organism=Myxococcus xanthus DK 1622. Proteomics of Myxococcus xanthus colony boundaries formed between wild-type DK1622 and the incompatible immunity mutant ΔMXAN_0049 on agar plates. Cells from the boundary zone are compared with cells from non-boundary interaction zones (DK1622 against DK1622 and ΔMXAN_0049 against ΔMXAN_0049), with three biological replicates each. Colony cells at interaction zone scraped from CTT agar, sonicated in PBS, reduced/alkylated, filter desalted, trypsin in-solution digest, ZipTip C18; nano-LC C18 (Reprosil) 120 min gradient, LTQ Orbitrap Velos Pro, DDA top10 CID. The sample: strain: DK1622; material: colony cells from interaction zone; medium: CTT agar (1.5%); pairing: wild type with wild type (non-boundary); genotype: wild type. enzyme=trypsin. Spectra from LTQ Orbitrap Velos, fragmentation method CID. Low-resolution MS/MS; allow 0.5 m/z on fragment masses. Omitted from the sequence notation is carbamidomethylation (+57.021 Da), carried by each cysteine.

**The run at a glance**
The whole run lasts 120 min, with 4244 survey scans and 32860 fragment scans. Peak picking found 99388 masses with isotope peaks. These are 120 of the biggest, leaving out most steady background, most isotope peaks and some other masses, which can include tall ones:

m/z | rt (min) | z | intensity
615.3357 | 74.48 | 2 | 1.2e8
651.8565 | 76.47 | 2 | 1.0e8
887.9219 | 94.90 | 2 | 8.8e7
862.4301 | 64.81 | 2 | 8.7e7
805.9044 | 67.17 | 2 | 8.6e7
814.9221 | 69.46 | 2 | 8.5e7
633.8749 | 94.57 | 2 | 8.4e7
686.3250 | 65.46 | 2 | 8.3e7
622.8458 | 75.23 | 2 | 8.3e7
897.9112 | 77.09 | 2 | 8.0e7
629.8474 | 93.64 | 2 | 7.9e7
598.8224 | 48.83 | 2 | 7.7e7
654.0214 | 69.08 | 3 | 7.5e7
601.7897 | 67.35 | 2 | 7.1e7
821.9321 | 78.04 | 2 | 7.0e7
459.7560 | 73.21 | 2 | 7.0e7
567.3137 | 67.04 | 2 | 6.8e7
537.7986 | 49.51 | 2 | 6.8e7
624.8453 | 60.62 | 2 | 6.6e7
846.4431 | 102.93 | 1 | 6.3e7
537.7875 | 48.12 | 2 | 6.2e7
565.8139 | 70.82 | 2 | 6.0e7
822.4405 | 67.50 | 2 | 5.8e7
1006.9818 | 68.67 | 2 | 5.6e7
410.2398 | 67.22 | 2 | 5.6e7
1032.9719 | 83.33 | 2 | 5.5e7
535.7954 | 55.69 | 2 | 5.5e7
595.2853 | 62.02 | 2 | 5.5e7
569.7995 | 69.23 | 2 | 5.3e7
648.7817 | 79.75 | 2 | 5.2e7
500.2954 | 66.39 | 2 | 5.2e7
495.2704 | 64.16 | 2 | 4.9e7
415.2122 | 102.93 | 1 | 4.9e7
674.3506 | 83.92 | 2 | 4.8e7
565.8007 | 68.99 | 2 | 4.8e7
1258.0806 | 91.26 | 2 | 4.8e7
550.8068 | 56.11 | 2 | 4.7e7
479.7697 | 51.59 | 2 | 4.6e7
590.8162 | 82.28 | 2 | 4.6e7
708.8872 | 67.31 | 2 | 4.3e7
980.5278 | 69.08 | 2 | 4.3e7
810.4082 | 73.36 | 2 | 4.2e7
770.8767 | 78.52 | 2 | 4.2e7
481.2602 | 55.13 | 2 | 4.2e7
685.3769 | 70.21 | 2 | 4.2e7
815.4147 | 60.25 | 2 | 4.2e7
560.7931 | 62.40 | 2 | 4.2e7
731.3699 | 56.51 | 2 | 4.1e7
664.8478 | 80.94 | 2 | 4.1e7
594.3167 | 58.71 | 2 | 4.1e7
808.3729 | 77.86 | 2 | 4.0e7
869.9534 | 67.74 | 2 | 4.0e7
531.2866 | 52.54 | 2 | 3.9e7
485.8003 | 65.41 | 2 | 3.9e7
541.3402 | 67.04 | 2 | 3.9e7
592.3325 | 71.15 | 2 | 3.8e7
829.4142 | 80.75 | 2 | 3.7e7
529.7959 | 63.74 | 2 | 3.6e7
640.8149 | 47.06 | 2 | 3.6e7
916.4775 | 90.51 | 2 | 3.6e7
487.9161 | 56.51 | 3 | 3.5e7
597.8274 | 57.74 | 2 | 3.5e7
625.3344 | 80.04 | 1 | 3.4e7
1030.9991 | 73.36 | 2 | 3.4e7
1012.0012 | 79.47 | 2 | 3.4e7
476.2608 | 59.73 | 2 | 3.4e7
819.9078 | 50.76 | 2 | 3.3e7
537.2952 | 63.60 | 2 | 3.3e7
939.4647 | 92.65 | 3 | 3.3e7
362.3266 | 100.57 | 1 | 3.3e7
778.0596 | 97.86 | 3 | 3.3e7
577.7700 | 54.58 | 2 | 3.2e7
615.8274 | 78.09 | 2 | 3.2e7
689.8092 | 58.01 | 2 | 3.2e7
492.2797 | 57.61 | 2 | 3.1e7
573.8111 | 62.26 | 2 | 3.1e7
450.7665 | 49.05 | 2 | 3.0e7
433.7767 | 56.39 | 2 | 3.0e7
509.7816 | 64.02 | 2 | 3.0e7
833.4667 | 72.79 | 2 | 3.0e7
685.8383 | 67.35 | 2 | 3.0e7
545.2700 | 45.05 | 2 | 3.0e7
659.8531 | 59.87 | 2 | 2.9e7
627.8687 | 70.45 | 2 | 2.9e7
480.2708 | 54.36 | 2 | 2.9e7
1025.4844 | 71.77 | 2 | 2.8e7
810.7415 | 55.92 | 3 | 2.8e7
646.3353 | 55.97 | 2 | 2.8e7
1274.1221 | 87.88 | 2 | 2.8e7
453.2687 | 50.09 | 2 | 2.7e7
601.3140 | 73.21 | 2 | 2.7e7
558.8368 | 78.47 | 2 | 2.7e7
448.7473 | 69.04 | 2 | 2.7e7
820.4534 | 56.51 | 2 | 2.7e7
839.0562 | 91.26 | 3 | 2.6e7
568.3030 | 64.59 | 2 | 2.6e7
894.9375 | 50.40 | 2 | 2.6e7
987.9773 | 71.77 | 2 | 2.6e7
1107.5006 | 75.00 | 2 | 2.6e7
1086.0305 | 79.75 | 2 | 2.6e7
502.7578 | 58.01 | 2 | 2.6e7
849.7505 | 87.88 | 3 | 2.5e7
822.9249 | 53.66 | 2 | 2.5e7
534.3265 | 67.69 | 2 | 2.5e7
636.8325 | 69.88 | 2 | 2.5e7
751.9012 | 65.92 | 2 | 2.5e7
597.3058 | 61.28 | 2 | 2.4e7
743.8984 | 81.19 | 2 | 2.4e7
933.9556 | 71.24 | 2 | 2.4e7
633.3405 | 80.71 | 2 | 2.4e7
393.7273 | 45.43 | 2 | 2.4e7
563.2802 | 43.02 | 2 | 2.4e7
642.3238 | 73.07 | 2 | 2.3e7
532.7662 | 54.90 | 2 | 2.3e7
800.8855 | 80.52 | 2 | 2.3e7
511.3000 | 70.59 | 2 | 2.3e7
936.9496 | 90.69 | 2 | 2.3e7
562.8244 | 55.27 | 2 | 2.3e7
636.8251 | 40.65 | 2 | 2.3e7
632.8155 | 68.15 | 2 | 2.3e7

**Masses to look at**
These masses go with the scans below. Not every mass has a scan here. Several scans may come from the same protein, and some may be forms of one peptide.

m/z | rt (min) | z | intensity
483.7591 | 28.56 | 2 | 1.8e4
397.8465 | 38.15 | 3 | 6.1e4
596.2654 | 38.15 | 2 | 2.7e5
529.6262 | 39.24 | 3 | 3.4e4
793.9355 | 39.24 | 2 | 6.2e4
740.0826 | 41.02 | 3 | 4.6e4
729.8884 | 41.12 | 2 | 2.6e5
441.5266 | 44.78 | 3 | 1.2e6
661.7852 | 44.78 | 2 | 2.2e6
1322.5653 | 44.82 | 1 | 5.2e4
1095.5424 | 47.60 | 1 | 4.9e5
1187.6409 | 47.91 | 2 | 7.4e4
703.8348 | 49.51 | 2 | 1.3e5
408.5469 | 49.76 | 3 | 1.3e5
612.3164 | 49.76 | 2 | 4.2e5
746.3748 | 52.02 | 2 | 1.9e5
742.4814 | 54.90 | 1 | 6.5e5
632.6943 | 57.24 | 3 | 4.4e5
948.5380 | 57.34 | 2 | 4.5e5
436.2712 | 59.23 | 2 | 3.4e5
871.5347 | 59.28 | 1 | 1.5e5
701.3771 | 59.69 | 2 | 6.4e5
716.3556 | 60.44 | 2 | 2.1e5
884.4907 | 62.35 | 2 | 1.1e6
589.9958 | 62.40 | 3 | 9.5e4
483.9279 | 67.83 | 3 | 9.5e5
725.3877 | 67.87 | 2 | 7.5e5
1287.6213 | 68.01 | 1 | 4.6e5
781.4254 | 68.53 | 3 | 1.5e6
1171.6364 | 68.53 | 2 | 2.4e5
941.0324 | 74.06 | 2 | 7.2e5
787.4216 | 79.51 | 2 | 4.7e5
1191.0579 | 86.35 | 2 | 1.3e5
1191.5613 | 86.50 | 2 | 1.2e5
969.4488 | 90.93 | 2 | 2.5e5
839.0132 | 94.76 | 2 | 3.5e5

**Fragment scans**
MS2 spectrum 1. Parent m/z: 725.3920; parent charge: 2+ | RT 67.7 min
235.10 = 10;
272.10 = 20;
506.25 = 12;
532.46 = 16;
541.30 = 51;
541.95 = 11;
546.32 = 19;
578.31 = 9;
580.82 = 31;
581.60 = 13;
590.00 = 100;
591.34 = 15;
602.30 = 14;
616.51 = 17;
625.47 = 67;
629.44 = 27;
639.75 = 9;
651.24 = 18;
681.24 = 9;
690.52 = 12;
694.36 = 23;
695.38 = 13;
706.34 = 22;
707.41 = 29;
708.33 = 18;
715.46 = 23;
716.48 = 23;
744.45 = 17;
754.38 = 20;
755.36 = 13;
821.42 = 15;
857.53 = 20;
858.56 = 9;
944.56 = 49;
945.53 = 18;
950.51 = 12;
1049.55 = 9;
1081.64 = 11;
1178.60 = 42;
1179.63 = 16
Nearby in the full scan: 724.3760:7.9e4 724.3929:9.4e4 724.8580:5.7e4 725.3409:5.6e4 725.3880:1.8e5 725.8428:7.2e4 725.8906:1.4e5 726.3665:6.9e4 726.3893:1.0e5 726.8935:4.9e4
Peaks accounted for: y5 at 629.44; y6 +D at 744.45; y7 +L at 857.53; y8 +S at 944.56; y9 +H at 1081.64; y9++ at 541.30; y10 +P at 1178.60; y10++ at 590.00; y11++ +A at 625.47; b3 +AEA at 272.10; b5 +PH at 506.25; b7 +SL at 706.34; b8 +D at 821.42; b9 +E at 950.51; b10 +V at 1049.55; y9-H2O++ at 532.46; y10-H2O++ at 580.82; y11-H2O++ at 616.51; y7 isotope at 858.56; y8 isotope at 945.53; y10 isotope at 1179.63
Candidates, best first:
* AEAPHSLDEVLLR - 99%
Source protein: Glyoxalase family protein (MXAN_6123, Q1CZB5)

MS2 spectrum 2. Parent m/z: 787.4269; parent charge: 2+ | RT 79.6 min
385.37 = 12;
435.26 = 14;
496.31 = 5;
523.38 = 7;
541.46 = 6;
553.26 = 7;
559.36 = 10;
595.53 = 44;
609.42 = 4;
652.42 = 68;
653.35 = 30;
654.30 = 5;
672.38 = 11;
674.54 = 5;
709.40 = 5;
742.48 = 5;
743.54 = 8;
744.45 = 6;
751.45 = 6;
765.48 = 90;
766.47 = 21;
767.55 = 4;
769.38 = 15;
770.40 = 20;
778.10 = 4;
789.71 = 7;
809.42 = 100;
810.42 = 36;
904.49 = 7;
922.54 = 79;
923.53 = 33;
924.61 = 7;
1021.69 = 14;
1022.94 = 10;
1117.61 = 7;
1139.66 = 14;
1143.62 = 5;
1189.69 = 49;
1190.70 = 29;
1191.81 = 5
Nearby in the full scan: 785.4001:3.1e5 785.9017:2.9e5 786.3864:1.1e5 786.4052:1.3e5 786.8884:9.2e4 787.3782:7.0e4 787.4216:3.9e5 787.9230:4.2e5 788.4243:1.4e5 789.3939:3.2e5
Peaks accounted for: y3 +PYR at 435.26; y6 +PNY at 809.42; y7 +L at 922.54; y8 +V at 1021.69; y10 +PA at 1189.69; y10++ at 595.53; y12++ +LD at 709.40; b4 at 385.37; b6 +PA at 553.26; b7 +V at 652.42; b8 +L at 765.48; b11 +PNY at 1139.66; y7-H2O at 904.49; b7 isotope at 653.35; b8 isotope at 766.47; y6 isotope at 810.42; y7 isotope at 923.53; y10 isotope at 1190.70
Candidates, best first:
* GVLDPAVLPNYPYR - 90%
Source protein: Lipoxygenase family protein (MXAN_1744, Q1DBH9)

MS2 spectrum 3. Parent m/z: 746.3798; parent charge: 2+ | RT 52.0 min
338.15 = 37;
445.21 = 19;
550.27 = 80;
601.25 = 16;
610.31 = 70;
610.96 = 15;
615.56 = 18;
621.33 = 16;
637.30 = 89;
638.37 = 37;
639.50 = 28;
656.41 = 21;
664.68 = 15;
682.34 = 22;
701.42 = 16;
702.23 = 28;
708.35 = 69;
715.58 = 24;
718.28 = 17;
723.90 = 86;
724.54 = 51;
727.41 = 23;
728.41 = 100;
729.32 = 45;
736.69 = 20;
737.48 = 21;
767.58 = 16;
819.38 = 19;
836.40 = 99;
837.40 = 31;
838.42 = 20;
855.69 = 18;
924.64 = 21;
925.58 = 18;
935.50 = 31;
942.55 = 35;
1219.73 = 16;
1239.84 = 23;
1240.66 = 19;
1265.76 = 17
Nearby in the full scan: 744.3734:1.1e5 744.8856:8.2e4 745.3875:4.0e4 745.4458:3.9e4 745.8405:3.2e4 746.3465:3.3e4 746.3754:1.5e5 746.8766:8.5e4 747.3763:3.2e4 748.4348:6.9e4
Peaks accounted for: y2 +YR at 338.15; y4 +PD at 550.27; y5 +S at 637.30; y6 +A at 708.35; y7 +Q at 836.40; y8 +V at 935.50; y11 +DNT at 1265.76; b6 at 656.41; b9 +QAS at 942.55; y7-NH3 at 819.38; precursor-H2O++ at 737.48; y5 isotope at 638.37; y7 isotope at 837.40
Candidates, best first:
* LIDNTVQASPDYR - 99%
Source protein: Glutathione S-transferase domain protein (MXAN_0089, Q1DG51)

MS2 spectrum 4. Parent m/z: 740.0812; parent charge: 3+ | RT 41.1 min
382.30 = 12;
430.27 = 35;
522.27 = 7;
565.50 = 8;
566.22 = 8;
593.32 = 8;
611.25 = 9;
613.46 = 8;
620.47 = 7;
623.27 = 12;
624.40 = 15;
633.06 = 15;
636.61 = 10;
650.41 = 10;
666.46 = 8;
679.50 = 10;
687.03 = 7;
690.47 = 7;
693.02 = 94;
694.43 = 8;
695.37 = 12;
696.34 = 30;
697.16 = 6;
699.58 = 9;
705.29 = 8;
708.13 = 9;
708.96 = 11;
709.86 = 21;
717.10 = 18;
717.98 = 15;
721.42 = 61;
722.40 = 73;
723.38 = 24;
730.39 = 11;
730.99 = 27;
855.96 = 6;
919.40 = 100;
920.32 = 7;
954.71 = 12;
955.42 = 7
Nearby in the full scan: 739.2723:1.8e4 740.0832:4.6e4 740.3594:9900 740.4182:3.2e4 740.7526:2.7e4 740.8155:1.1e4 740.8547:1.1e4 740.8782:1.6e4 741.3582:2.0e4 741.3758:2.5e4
Peaks accounted for: none
Candidates, best first: not identified

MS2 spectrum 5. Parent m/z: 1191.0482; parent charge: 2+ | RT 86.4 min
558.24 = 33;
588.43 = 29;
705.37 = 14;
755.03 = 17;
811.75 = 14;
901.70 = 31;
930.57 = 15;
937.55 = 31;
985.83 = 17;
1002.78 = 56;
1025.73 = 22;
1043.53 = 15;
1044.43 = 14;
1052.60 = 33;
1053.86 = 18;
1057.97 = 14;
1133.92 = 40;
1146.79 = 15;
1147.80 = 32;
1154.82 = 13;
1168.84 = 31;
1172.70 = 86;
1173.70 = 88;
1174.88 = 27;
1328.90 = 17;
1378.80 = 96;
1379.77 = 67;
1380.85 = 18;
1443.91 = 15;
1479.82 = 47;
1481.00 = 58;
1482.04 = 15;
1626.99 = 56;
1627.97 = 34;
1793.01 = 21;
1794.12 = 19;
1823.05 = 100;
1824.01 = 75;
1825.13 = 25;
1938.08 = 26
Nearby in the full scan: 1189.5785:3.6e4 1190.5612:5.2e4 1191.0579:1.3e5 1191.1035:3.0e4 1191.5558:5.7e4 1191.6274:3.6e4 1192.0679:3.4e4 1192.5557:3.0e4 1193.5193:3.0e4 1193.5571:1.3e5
Peaks accounted for: y5 at 588.43; y8 +AYD at 937.55; y9 +D at 1052.60; y12 +PND at 1378.80; y13 +T at 1479.82; y14 +F at 1626.99; y16 +PV at 1823.05; y17 +D at 1938.08; b5 at 558.24; b8 +PVF at 901.70; b9 +T at 1002.78; b12 +PND at 1328.90; b13 +D at 1443.91; b16 +AYD at 1793.01; b9-NH3 at 985.83; y12 isotope at 1379.77; y14 isotope at 1627.97; b16 isotope at 1794.12; y16 isotope at 1824.01
Candidates, best first:
* DAQKDPVFTPNDDAYDWLAAK via the M+1 peak - 70%
* DAQKDPVFTPN(deam)DDAYDWLAAK - 10%
* DAQQDPVFTPNDDAYDWLAAK via the M+1 peak - 5%
Source protein: Lipoxygenase family protein (MXAN_1744, Q1DBH9), if the peptide is right

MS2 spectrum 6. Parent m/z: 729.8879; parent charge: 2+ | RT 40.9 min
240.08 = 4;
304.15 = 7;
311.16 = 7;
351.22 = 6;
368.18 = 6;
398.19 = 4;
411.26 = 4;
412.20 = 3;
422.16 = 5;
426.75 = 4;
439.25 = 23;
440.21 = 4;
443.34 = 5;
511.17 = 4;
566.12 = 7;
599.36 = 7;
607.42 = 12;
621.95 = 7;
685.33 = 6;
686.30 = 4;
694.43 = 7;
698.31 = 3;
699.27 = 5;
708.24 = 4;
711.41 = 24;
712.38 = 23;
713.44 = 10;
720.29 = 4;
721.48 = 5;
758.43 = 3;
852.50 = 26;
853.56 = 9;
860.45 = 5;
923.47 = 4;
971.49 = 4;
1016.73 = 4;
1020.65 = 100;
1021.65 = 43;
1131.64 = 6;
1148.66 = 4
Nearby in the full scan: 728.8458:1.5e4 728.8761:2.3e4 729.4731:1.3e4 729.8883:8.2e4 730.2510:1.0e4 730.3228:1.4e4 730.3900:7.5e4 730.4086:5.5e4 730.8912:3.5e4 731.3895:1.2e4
Peaks accounted for: y4 at 443.34; y5 +R at 599.36; y6 +V at 698.31; y8 +PG at 852.50; y8++ at 426.75; y9 +A at 923.47; y10 +P at 1020.65; y11 +Q at 1148.66; y14++ +PAA at 694.43; b3 +APA at 240.08; b4 +A at 311.16; b5 +Q at 439.25; b7 +PA at 607.42; b10 +PGV at 860.45; b11 +R at 1016.73; y11-NH3 at 1131.64; b5-NH3 at 422.16; a5 at 411.26; b5 isotope at 440.21; y8 isotope at 853.56; y10 isotope at 1021.65
Candidates, best first:
* APAAQPAPGVRPEPT - 99%
Source protein: Acetyltransferase component of pyruvate dehydrogenase complex (pdhC, Q1D8Y6)

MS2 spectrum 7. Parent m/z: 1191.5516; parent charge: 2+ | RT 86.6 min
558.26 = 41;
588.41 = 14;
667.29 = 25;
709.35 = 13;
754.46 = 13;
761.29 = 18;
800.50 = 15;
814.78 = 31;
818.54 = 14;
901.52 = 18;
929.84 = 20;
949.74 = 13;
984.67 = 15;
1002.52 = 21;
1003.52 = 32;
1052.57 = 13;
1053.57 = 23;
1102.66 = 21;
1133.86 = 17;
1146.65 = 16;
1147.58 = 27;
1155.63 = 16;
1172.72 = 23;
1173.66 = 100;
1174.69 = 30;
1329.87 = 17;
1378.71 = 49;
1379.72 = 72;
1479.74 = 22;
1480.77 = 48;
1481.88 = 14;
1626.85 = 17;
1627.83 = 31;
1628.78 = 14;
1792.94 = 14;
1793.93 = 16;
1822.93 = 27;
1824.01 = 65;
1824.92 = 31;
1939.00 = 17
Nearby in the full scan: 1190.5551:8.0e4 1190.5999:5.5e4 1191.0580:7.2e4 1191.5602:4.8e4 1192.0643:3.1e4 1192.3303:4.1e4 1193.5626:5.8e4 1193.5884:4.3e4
Peaks accounted for: y5 at 588.41; y9 at 1052.57; y12 +PN(deam)D at 1379.72; y13 +T at 1480.77; y14 +F at 1627.83; y14++ at 814.78; y16 +PV at 1824.01; y17 +D at 1939.00; y20++ +AQK at 1133.86; b5 at 558.26; b7 +PV at 754.46; b8 +F at 901.52; b9 +T at 1002.52; b9-H2O at 984.67; y13 isotope at 1481.88; y14 isotope at 1628.78; y16 isotope at 1824.92
Candidates, best first:
* DAQKDPVFTPN(deam)DDAYDWLAAK via the M+1 peak - 90%
Source protein: Lipoxygenase family protein (MXAN_1744, Q1DBH9)

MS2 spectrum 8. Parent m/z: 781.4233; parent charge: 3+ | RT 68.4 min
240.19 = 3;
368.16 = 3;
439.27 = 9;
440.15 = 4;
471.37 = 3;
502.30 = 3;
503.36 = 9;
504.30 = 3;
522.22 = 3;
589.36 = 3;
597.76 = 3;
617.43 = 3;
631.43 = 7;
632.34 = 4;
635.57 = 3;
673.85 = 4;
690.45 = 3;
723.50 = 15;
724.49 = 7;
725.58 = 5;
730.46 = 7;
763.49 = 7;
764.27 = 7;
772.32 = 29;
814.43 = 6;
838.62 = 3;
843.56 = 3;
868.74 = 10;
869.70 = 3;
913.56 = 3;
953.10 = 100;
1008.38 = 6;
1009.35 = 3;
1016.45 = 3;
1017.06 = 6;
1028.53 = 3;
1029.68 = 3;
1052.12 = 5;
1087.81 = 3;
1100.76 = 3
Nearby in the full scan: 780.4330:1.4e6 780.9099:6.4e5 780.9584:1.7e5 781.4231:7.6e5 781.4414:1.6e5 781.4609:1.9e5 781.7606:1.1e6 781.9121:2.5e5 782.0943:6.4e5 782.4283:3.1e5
Compared with scan 6, the neutral mass is about 883.49 Da heavier. Shared peaks include scan 6's b3 and b5. Shifted by that mass, divided by the ion's charge: that scan's y8++ to 868.74 (y16++ here).
Peaks accounted for: y6 at 690.45; y9++ +TVL at 502.30; y10 +P at 1100.76; y16++ at 868.74; y20++ at 1052.12; y21++ +A at 1087.81; b3 +APA at 240.19; b5 +AQ at 439.27; b7-H2O at 589.36; b5 isotope at 440.15
Candidates, best first:
* APAAQPAPGVRPEPTVLPLSSMR - 90%
Source protein: Acetyltransferase component of pyruvate dehydrogenase complex (pdhC, Q1D8Y6)

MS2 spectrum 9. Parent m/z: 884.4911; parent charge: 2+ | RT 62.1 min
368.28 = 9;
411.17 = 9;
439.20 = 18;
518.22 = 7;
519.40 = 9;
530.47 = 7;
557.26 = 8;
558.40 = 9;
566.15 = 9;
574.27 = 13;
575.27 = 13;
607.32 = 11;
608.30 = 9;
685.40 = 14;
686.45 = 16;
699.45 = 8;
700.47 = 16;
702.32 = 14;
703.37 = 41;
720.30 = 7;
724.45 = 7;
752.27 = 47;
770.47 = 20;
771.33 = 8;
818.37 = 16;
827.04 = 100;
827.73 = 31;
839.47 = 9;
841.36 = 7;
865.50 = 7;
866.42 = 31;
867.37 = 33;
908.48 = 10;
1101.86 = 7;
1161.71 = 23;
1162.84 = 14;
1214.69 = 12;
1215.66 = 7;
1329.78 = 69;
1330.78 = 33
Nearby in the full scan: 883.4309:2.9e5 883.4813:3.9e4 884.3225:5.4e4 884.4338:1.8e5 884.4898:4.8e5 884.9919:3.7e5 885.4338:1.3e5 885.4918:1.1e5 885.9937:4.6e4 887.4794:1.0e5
Compared with scan 6, the neutral mass is about 309.21 Da heavier. The peaks in common include that scan's b5 and b7. Moved by the same mass: scan 6's y4 to 752.27 (y7 here), y5 to 908.48 (y8 here), y8 to 1161.71 (y11 here), y10 to 1329.78 (y13 here).
Peaks accounted for: y7 at 752.27; y8 +R at 908.48; y11 +PGV at 1161.71; y13 +PA at 1329.78; b5 at 439.20; b7 +PA at 607.32; b12++ at 557.26; b16++ at 770.47; b17++ +L at 827.04; y14-H2O++ at 720.30; b6-H2O at 518.22; b8-H2O at 686.45; a5 or y4-H2O at 411.17; y12-H2O or a13 at 1214.69; y11 isotope at 1162.84; y13 isotope at 1330.78
Candidates, best first:
* APAAQPAPGVRPEPTVLP - 90%
Source protein: Acetyltransferase component of pyruvate dehydrogenase complex (pdhC, Q1D8Y6)

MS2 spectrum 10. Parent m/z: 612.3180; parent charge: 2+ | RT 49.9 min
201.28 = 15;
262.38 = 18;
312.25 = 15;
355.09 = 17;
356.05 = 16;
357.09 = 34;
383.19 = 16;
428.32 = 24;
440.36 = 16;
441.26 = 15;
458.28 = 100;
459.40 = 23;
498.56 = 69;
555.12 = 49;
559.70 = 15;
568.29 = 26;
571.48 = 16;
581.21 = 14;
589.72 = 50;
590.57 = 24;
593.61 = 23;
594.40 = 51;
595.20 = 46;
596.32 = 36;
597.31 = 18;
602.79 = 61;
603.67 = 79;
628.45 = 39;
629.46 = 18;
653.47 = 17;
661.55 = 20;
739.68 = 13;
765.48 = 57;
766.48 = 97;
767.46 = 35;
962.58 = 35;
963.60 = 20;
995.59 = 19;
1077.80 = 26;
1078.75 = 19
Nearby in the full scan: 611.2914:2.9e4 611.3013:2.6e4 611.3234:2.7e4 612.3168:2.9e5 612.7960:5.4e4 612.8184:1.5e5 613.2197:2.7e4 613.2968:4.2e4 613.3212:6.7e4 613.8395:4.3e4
Peaks accounted for: y2 +DK at 262.38; y4 +PV at 458.28; y5 +L at 571.48; y6 +G at 628.45; y7 +H at 765.48; y7++ at 383.19; y9 +TE at 995.59; y9++ at 498.56; y10++ +L at 555.12; b6 at 653.47; b7 +L at 766.48; b9 +PV at 962.58; y4-H2O at 440.36; b3-H2O at 312.25; a2 at 201.28; a5 at 568.29; precursor-H2O++ at 603.67; y6 isotope at 629.46; b7 isotope at 767.46; b9 isotope at 963.60
Candidates, best first:
* DLTEHGLPVDK - 99%
Source protein: Lipoxygenase family protein (MXAN_1744, Q1DBH9)

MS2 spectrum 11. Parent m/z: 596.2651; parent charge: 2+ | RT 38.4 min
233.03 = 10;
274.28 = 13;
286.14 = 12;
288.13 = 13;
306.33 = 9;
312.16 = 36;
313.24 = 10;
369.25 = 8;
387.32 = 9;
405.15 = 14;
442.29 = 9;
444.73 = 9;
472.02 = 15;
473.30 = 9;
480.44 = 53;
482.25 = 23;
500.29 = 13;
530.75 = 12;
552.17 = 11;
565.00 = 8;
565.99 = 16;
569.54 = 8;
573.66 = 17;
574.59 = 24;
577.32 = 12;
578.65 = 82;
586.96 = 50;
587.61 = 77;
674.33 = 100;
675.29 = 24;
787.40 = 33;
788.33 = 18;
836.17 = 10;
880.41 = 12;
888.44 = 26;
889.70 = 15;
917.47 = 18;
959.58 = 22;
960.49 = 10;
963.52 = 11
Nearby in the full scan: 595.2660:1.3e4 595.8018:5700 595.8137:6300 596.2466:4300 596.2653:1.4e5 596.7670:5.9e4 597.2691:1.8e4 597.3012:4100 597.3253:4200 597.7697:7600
Peaks accounted for: y2 +HR at 312.16; y5 +SCD at 674.33; y6 +L at 787.40; y7 +T at 888.44; y7++ at 444.73; y8 +A at 959.58; y8++ at 480.44; y9++ +T at 530.75; b2 +MT at 233.03; b4 +AT at 405.15; b8 at 880.41; b3-H2O at 286.14; b4-H2O at 387.32; b5-H2O at 500.29; precursor-H2O++ at 587.61; y5 isotope at 675.29; y6 isotope at 788.33; y8 isotope at 960.49
Candidates, best first:
* MTATLSCDHR - 99%
Source protein: Acetyltransferase component of pyruvate dehydrogenase complex (pdhC, Q1D8Y6)

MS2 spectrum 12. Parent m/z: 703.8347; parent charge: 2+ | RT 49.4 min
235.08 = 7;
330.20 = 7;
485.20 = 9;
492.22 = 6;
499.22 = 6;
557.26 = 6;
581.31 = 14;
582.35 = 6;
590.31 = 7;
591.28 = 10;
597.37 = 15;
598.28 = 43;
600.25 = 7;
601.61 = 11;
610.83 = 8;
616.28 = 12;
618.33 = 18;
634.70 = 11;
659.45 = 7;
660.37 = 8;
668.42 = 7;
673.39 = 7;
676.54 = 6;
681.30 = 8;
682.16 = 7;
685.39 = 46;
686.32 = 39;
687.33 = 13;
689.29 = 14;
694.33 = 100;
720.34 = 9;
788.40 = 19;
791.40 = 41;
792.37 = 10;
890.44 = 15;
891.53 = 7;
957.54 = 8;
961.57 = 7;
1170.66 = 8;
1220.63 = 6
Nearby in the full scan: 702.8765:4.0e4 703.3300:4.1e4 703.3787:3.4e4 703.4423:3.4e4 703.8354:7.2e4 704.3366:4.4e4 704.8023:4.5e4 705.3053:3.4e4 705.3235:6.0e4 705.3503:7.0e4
Peaks accounted for: y4 at 492.22; y5 +V at 591.28; y6 +E at 720.34; y7 +A at 791.40; y8 +V at 890.44; y9 +A at 961.57; y12 +SGD at 1220.63; y12++ at 610.83; b7 at 616.28; b8 +A at 687.33; b6-H2O at 499.22; b7-H2O at 598.28; a9 at 788.40; precursor-H2O++ at 694.33; y7 isotope at 792.37; y8 isotope at 891.53
Candidates, best first:
* VSSGDAVAEVETDK - 99%
Source protein: Acetyltransferase component of pyruvate dehydrogenase complex (pdhC, Q1D8Y6)

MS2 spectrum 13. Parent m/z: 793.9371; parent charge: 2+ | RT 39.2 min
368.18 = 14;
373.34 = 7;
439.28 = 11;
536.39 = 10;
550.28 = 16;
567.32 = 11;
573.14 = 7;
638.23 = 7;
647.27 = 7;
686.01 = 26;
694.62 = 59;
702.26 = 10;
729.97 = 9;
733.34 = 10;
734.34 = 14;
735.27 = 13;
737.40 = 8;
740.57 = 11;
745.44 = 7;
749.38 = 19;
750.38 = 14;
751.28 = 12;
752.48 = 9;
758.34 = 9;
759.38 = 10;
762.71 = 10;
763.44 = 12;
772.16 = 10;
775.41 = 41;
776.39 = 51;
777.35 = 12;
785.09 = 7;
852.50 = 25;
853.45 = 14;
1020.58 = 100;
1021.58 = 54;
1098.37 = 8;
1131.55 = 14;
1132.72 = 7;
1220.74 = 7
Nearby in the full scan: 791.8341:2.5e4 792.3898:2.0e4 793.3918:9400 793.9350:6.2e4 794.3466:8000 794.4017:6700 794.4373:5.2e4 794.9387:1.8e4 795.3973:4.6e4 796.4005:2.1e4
Relative to scan 6, this peptide measures about 128.10 Da heavier. Shared peaks include scan 6's y8, y10 and y14++. Shifted by that mass: scan 6's b3 to 368.18 (b4 here), b4 to 439.28 (b5 here), b5 to 567.32 (b6 here).
Peaks accounted for: y8 at 852.50; y10 +PA at 1020.58; y14++ at 694.62; y15++ +A at 729.97; b4 at 368.18; b5 +A at 439.28; b6 +Q at 567.32; y7-H2O at 737.40; y11-NH3 at 1131.55; b6-NH3 at 550.28; b7-NH3 at 647.27; precursor-H2O++ at 785.09; y8 isotope at 853.45; y10 isotope at 1021.58; y11-NH3 isotope at 1132.72
Candidates, best first:
* KAPAAQPAPGVRPEPT - 99%
Source protein: Acetyltransferase component of pyruvate dehydrogenase complex (pdhC, Q1D8Y6)

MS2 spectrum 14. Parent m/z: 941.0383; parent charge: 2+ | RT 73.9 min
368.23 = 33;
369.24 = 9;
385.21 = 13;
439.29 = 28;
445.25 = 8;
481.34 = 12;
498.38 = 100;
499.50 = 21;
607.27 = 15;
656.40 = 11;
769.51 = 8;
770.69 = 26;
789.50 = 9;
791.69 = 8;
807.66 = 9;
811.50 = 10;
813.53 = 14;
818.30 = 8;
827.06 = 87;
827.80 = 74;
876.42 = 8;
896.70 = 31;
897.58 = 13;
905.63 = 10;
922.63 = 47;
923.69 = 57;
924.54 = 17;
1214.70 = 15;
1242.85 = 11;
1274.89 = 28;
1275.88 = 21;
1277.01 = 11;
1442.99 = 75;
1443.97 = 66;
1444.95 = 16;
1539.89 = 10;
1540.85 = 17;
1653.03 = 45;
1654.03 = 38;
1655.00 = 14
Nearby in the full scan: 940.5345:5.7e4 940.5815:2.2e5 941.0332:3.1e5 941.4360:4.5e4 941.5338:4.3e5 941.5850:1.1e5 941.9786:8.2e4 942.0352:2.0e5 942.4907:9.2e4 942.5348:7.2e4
Compared with scan 9, the neutral mass is about 113.09 Da heavier. The peaks in common include that scan's b5, b16++ and b17++. Shifted by that mass: that scan's y11 to 1274.89 (y12 here), y13 to 1442.99 (y14 here).
Peaks accounted for: y12 at 1274.89; y14 +PA at 1442.99; y18++ at 905.63; b5 at 439.29; b13 at 1242.85; b16 +PTV at 1539.89; b16++ at 770.69; b17 +L at 1653.03; b17++ at 827.06; y18-H2O++ at 896.70; y12 isotope at 1275.88; y14 isotope at 1443.97; b17 isotope at 1654.03
Candidates, best first:
* APAAQPAPGVRPEPTVLPL - 65%
Source protein: Acetyltransferase component of pyruvate dehydrogenase complex (pdhC, Q1D8Y6), if the peptide is right

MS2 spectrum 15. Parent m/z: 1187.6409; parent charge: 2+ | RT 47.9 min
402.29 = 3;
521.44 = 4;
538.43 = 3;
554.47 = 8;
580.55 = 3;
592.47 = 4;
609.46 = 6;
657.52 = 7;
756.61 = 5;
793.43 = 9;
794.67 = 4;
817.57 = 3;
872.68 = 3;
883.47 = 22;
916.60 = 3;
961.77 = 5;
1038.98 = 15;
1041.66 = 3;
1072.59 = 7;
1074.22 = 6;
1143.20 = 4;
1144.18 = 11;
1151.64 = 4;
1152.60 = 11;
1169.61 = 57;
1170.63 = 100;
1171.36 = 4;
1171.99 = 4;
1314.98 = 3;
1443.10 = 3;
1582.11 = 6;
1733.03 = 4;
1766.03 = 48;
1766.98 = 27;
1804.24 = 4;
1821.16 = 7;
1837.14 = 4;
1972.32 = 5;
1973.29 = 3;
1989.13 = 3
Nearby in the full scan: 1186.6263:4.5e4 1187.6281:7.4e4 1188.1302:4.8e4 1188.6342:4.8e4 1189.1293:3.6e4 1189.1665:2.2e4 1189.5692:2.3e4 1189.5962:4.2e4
Peaks accounted for: y6 at 554.47; y9 +PAA at 793.43; y11 +PA at 961.77; y14 +KPQ at 1314.98; y18 at 1766.03; y18++ at 883.47; y19 +A at 1837.14; y22++ +PAA at 1038.98; y23++ +A at 1074.22; b6 at 538.43; b7 +A at 609.46; b16 at 1582.11; b19 +PAA at 1821.16; b21 +PA at 1989.13; b6-NH3 at 521.44; b7-NH3 at 592.47; b18-NH3 at 1733.03; b19-NH3 at 1804.24; b21-NH3 at 1972.32; y18 isotope at 1766.98; b21-NH3 isotope at 1973.29
Candidates, best first:
* QVAPAAAPPEQKPQPAPAAPAPQAA - 90%
Source protein: Acetyltransferase component of pyruvate dehydrogenase complex (pdhC, Q1D8Y6)

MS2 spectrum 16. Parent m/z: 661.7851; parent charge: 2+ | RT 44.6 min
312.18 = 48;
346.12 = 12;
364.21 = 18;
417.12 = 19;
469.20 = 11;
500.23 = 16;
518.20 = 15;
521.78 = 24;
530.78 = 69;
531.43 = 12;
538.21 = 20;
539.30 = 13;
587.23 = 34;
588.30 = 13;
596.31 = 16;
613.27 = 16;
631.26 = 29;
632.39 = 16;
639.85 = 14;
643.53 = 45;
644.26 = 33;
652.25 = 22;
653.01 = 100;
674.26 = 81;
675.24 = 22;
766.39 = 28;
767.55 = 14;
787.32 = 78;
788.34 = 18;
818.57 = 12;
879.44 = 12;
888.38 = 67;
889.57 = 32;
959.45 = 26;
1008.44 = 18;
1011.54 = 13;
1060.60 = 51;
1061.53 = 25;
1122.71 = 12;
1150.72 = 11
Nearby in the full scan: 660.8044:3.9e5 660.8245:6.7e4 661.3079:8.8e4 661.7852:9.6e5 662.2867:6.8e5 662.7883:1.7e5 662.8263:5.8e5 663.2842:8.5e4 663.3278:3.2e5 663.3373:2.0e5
Compared with scan 11, the neutral mass is about 131.04 Da heavier. The peaks in common include that scan's y2, y5, y6, y7, y8 and y9++. Shifted by that mass: scan 11's b2 to 364.21 (b3 here).
Peaks accounted for: y2 +HR at 312.18; y4 +CD at 587.23; y5 +S at 674.26; y6 +L at 787.32; y7 +T at 888.38; y8 +A at 959.45; y9 +T at 1060.60; y9++ at 530.78; y10++ +M at 596.31; b3 +MMT at 364.21; y9-H2O++ at 521.78; b3-H2O at 346.12; b4-H2O at 417.12; b5-H2O at 518.20; b6-H2O at 631.26; precursor-H2O++ at 653.01; y4 isotope at 588.30; b6-H2O isotope at 632.39; y5 isotope at 675.24; y6 isotope at 788.34; y7 isotope at 889.57; y9 isotope at 1061.53
Candidates, best first:
* MMTATLSCDHR - 99%
Source protein: Acetyltransferase component of pyruvate dehydrogenase complex (pdhC, Q1D8Y6)

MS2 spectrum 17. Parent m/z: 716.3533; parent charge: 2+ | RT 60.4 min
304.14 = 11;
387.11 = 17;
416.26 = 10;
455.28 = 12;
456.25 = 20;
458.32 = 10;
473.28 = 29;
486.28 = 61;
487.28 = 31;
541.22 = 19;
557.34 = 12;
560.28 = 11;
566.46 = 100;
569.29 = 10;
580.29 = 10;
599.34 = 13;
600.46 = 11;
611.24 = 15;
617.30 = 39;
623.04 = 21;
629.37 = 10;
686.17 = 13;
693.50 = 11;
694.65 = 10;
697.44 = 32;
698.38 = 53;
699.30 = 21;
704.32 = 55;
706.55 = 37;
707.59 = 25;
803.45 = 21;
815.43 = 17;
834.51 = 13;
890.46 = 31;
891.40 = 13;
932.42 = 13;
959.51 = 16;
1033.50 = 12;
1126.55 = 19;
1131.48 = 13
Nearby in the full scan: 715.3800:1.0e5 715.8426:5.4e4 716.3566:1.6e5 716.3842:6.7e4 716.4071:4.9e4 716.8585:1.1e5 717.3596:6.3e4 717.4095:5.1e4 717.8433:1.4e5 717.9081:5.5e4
Peaks accounted for: y4 at 416.26; y5 +G at 473.28; y6 +S at 560.28; y7 +G at 617.30; y8 +S at 704.32; y9 +V at 803.45; y10 +Q(deam) at 932.42; y11 +T at 1033.50; b6 at 629.37; b8 +VS at 815.43; b10 +GS at 959.51; y5-H2O at 455.28; y5-NH3 at 456.25; y7-H2O at 599.34; b6-H2O at 611.24
Candidates, best first:
* GLDLTQ(deam)VSGSGPSGR - 99%
Source protein: Acetyltransferase component of pyruvate dehydrogenase complex (pdhC, Q1D8Y6)

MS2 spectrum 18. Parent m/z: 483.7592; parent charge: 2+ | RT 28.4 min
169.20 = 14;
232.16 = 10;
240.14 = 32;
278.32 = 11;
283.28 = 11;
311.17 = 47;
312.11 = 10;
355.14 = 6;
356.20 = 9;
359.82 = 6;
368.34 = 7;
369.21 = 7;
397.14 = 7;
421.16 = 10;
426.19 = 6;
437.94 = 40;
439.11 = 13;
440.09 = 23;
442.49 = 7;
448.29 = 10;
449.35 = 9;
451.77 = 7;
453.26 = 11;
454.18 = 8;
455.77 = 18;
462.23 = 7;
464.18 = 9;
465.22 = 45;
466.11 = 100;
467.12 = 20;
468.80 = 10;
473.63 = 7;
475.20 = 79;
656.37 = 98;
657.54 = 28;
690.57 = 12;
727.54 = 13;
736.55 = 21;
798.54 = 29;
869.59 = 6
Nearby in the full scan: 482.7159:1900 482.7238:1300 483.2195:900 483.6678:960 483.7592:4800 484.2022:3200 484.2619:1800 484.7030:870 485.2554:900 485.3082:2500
Peaks accounted for: y2 +GR at 232.16; y7 at 656.37; y8 +A at 727.54; y9 +A at 798.54; y10 +A at 869.59; b2 +PA at 169.20; b3 +A at 240.14; b4 +A at 311.17; b6-NH3 at 462.23; a4 at 283.28; precursor-H2O++ at 475.20; y7 isotope at 657.54
Candidates, best first:
* PAAAPAQAGGR - 99%
Source protein: Acetyltransferase component of pyruvate dehydrogenase complex (pdhC, Q1D8Y6)

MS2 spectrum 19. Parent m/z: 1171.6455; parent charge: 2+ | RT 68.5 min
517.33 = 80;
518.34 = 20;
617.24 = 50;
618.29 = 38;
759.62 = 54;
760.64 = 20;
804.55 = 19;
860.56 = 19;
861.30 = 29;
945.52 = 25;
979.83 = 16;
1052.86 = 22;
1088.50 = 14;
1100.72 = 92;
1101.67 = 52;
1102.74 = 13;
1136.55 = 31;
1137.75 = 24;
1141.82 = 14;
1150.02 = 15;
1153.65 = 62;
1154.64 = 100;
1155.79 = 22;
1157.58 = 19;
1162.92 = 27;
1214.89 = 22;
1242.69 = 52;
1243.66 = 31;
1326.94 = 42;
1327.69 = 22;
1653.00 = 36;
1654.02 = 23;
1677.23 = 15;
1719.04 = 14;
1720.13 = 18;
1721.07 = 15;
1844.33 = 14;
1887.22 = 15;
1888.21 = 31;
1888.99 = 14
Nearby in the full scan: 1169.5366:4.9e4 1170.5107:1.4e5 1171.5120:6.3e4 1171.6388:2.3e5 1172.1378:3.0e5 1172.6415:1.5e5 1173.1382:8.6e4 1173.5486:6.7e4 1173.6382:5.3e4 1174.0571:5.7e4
Compared with scan 6, the neutral mass is about 883.52 Da heavier. The peaks in common include scan 6's b10. Moved by the same mass, divided by the ion's charge: scan 6's y4 to 1326.94 (y12 here), y14++ to 1136.55 (y22++ here).
Peaks accounted for: y10 at 1100.72; y12 +PE at 1326.94; y22++ at 1136.55; b10 at 860.56; b13 +RPE at 1242.69; b17 at 1653.00; y16-NH3 at 1719.04; y18-NH3 at 1887.22; precursor-H2O++ at 1162.92; y10 isotope at 1101.67; b13 isotope at 1243.66; b17 isotope at 1654.02; y16-NH3 isotope at 1720.13
Candidates, best first:
* APAAQPAPGVRPEPTVLPLSSMR - 60%
Source protein: Acetyltransferase component of pyruvate dehydrogenase complex (pdhC, Q1D8Y6), if the peptide is right

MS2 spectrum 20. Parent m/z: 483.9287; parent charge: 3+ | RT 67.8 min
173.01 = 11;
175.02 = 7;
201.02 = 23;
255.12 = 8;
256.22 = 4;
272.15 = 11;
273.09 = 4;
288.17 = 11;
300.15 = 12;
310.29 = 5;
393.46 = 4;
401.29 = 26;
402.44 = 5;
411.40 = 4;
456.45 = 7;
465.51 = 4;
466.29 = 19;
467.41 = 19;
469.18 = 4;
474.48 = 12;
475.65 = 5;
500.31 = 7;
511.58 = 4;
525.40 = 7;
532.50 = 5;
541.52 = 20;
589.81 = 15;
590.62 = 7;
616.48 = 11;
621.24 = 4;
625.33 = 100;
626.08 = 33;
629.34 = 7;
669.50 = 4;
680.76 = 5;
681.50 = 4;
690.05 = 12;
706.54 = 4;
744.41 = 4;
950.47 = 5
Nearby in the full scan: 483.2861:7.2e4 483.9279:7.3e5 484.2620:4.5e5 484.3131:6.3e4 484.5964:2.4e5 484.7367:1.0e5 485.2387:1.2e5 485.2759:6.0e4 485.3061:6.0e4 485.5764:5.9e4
The same neutral mass as scan 1, in a different charge state and at about the same time. Shared peaks include that scan's b3, b9, y5, y6, y9++, y10++ and y11++.
Peaks accounted for: y1 +R at 175.02; y2 +L at 288.17; y3 +L at 401.29; y4 +V at 500.31; y5 +E at 629.34; y6 +D at 744.41; y9++ +HSL at 541.52; y10++ +P at 589.81; y11++ +A at 625.33; y12++ +E at 690.05; b2 +AE at 201.02; b3 +A at 272.15; b9 at 950.47; b10++ +V at 525.40; y11-H2O++ at 616.48; a2 at 173.01; y3 isotope at 402.44
Candidates, best first:
* AEAPHSLDEVLLR - 99%
Source protein: Glyoxalase family protein (MXAN_6123, Q1CZB5)

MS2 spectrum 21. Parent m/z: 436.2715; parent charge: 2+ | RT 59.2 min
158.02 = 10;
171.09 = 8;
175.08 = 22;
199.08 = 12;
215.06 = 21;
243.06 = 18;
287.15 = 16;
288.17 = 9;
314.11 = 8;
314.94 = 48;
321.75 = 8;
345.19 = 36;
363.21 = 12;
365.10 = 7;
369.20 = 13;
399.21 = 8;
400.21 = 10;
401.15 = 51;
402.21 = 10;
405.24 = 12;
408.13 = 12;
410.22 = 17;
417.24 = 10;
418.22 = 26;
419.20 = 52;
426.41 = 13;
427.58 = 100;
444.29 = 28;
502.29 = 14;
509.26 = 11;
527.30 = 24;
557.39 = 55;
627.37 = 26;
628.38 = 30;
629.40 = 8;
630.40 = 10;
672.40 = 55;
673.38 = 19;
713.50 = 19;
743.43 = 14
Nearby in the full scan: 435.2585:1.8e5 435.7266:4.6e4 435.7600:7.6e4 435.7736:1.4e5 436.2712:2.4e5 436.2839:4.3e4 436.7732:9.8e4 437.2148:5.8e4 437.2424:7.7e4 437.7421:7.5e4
Peaks accounted for: y1 +R at 175.08; y2 +L at 288.17; y3 +G at 345.19; y4 +V at 444.29; y5 +L at 557.39; y7 +GV at 713.50; b6 at 527.30; b5-H2O at 410.22; b6-H2O at 509.26; a4 at 287.15; a5 at 400.21; precursor-H2O++ at 427.58
Candidates, best first:
* GTGVLVGLR - 99%
Source protein: Glyoxalase family protein (MXAN_6123, Q1CZB5)

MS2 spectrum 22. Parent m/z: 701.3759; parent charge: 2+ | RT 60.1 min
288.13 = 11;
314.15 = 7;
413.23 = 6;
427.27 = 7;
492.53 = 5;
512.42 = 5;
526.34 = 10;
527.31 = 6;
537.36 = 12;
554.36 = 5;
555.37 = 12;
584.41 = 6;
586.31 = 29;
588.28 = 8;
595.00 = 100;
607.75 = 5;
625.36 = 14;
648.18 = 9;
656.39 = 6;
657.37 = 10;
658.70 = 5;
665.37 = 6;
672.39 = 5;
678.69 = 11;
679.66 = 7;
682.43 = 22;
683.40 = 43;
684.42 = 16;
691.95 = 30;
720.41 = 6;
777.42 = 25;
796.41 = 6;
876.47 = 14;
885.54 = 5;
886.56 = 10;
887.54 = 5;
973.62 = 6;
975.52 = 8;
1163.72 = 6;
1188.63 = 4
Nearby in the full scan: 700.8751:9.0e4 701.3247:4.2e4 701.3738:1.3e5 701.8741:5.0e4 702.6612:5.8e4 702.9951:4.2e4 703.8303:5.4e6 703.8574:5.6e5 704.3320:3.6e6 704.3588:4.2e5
Peaks accounted for: y6 at 720.41; y7 +G at 777.42; y8 +V at 876.47; y9 +V at 975.52; b3 +LAE at 314.15; b4 +I at 427.27; b5 +V at 526.34; b6 +V at 625.36; b7 +G at 682.43; b7-NH3 at 665.37; precursor-H2O++ at 691.95
Candidates, best first:
* LAEIVVGENQMAK - 90%
Source protein: Acetyltransferase component of pyruvate dehydrogenase complex (pdhC, Q1D8Y6)

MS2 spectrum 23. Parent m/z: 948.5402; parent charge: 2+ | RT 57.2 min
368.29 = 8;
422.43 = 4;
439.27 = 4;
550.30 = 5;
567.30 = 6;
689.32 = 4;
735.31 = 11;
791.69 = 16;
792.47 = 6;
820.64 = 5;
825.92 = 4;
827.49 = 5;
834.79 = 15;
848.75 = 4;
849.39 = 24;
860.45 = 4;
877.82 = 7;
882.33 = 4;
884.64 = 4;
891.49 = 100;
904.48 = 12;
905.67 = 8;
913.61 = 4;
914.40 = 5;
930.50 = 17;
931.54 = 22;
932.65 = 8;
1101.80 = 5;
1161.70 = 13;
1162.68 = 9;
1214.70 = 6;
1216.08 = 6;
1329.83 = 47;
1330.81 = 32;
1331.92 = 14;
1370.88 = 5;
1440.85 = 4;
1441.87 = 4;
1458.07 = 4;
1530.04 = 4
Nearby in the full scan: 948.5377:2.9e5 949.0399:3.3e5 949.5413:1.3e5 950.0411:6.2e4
Relative to scan 9, the neutral mass is about 128.10 Da heavier. Recurring here: that scan's y11 and y13. Moved by the same mass, divided by the ion's charge: scan 9's b5 to 567.30 (b6 here), b7 to 735.31 (b8 here), b16++ to 834.79 (b17++ here).
Peaks accounted for: y11 at 1161.70; y13 +PA at 1329.83; y17++ at 849.39; y18++ +A at 884.64; b4 at 368.29; b5 +A at 439.27; b6 +Q at 567.30; b8 +PA at 735.31; b14 at 1370.88; b17++ +PTV at 834.79; y12-H2O at 1214.70; y14-NH3 at 1440.85; y16-H2O++ at 791.69; b5-NH3 at 422.43; b6-NH3 at 550.30; y8-NH3 or b18++ at 891.49; y11 isotope at 1162.68; y13 isotope at 1330.81
Candidates, best first:
* KAPAAQPAPGVRPEPTVLP - 98%
Source protein: Acetyltransferase component of pyruvate dehydrogenase complex (pdhC, Q1D8Y6)

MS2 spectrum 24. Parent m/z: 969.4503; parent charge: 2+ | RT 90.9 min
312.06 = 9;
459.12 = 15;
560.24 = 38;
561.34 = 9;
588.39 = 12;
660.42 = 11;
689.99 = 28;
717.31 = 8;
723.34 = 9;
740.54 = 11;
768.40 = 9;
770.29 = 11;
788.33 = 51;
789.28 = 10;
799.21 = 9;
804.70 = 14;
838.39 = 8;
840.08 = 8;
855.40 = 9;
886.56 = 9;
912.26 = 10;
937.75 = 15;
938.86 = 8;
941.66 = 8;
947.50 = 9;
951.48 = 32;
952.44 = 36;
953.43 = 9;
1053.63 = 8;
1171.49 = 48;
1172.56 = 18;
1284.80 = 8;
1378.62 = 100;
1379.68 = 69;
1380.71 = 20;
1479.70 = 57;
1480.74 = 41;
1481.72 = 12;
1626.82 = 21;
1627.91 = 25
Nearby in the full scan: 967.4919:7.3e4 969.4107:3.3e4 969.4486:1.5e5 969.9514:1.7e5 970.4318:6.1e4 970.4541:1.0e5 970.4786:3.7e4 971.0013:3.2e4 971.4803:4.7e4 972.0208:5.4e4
Peaks accounted for: y5 at 588.39; y8 +AYD at 937.75; y12 at 1378.62; y12++ at 689.99; y13 +T at 1479.70; y13++ at 740.54; y14 +F at 1626.82; y16++ +PV at 912.26; b3 +DPV at 312.06; b4 +F at 459.12; b5 +T at 560.24; b8 +PND at 886.56; b5 isotope at 561.34; y8 isotope at 938.86; y12 isotope at 1379.68; y13 isotope at 1480.74; y14 isotope at 1627.91
Candidates, best first:
* DPVFTPNDDAYDWLAAK - 90%
Source protein: Lipoxygenase family protein (MXAN_1744, Q1DBH9)

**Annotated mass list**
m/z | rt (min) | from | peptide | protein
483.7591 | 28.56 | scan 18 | PAAAPAQAGGR | pdhC
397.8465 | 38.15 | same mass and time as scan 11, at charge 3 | MTATLSCDHR | pdhC
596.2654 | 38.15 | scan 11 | MTATLSCDHR | pdhC
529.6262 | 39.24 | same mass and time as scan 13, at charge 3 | KAPAAQPAPGVRPEPT | pdhC
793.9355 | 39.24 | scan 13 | KAPAAQPAPGVRPEPT | pdhC
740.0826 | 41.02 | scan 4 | unknown | -
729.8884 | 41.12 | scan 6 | APAAQPAPGVRPEPT | pdhC
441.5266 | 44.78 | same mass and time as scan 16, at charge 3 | MMTATLSCDHR | pdhC
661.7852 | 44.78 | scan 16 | MMTATLSCDHR | pdhC
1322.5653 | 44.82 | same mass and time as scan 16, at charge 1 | MMTATLSCDHR | pdhC
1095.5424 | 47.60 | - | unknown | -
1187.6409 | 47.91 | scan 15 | QVAPAAAPPEQKPQPAPAAPAPQAA | pdhC
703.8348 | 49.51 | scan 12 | VSSGDAVAEVETDK | pdhC
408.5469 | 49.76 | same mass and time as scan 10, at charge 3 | DLTEHGLPVDK | Lipoxygenase family protein (Q1DBH9)
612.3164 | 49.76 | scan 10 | DLTEHGLPVDK | Lipoxygenase family protein (Q1DBH9)
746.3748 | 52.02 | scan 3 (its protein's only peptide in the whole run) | LIDNTVQASPDYR | Glutathione S-transferase domain protein (Q1DG51) (rests on one peptide)
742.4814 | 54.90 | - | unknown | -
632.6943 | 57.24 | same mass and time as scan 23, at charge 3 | KAPAAQPAPGVRPEPTVLP | pdhC
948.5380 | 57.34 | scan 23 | KAPAAQPAPGVRPEPTVLP | pdhC
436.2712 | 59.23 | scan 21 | GTGVLVGLR | Glyoxalase family protein (Q1CZB5)
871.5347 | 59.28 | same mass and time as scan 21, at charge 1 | GTGVLVGLR | Glyoxalase family protein (Q1CZB5)
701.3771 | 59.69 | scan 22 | LAEIVVGENQMAK | pdhC
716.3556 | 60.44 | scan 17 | GLDLTQ(deam)VSGSGPSGR | pdhC
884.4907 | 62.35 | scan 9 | APAAQPAPGVRPEPTVLP | pdhC
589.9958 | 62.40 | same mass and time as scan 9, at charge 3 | APAAQPAPGVRPEPTVLP | pdhC
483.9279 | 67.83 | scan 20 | AEAPHSLDEVLLR | Glyoxalase family protein (Q1CZB5)
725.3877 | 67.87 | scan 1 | AEAPHSLDEVLLR | Glyoxalase family protein (Q1CZB5)
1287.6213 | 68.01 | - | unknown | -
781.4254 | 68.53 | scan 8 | APAAQPAPGVRPEPTVLPLSSMR | pdhC
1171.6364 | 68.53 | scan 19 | APAAQPAPGVRPEPTVLPLSSMR (uncertain) | pdhC, if the peptide is right
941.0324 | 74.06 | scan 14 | APAAQPAPGVRPEPTVLPL (uncertain) | pdhC, if the peptide is right
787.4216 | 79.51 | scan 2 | GVLDPAVLPNYPYR | Lipoxygenase family protein (Q1DBH9)
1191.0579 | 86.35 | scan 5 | DAQKDPVFTPNDDAYDWLAAK via the M+1 peak (uncertain) | Lipoxygenase family protein (Q1DBH9), if the peptide is right
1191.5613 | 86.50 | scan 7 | DAQKDPVFTPN(deam)DDAYDWLAAK via the M+1 peak | Lipoxygenase family protein (Q1DBH9)
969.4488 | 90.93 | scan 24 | DPVFTPNDDAYDWLAAK | Lipoxygenase family protein (Q1DBH9)
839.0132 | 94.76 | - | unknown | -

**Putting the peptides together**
- Scans 1, 20 and 21: 2 peptides of Glyoxalase family protein (MXAN_6123, Q1CZB5). These scans cover residues 61-82 of its 119 residues.
- Scans 2, 7, 10 and 24: 4 peptides of Lipoxygenase family protein (MXAN_1744, Q1DBH9). These scans cover residues 330-350, 459-472 and 512-522 of its 675 residues. Scan 5 may belong here too.
- Scans 6, 8, 9, 11, 12, 13, 15, 16, 17, 18, 22 and 23: 12 peptides of Acetyltransferase component of pyruvate dehydrogenase complex (pdhC, Q1D8Y6). These scans cover residues 30-43, 88-112, 178-190, 229-239, 255-269, 291-314 and 491-501 of its 527 residues. Scans 14 and 19 may belong here too.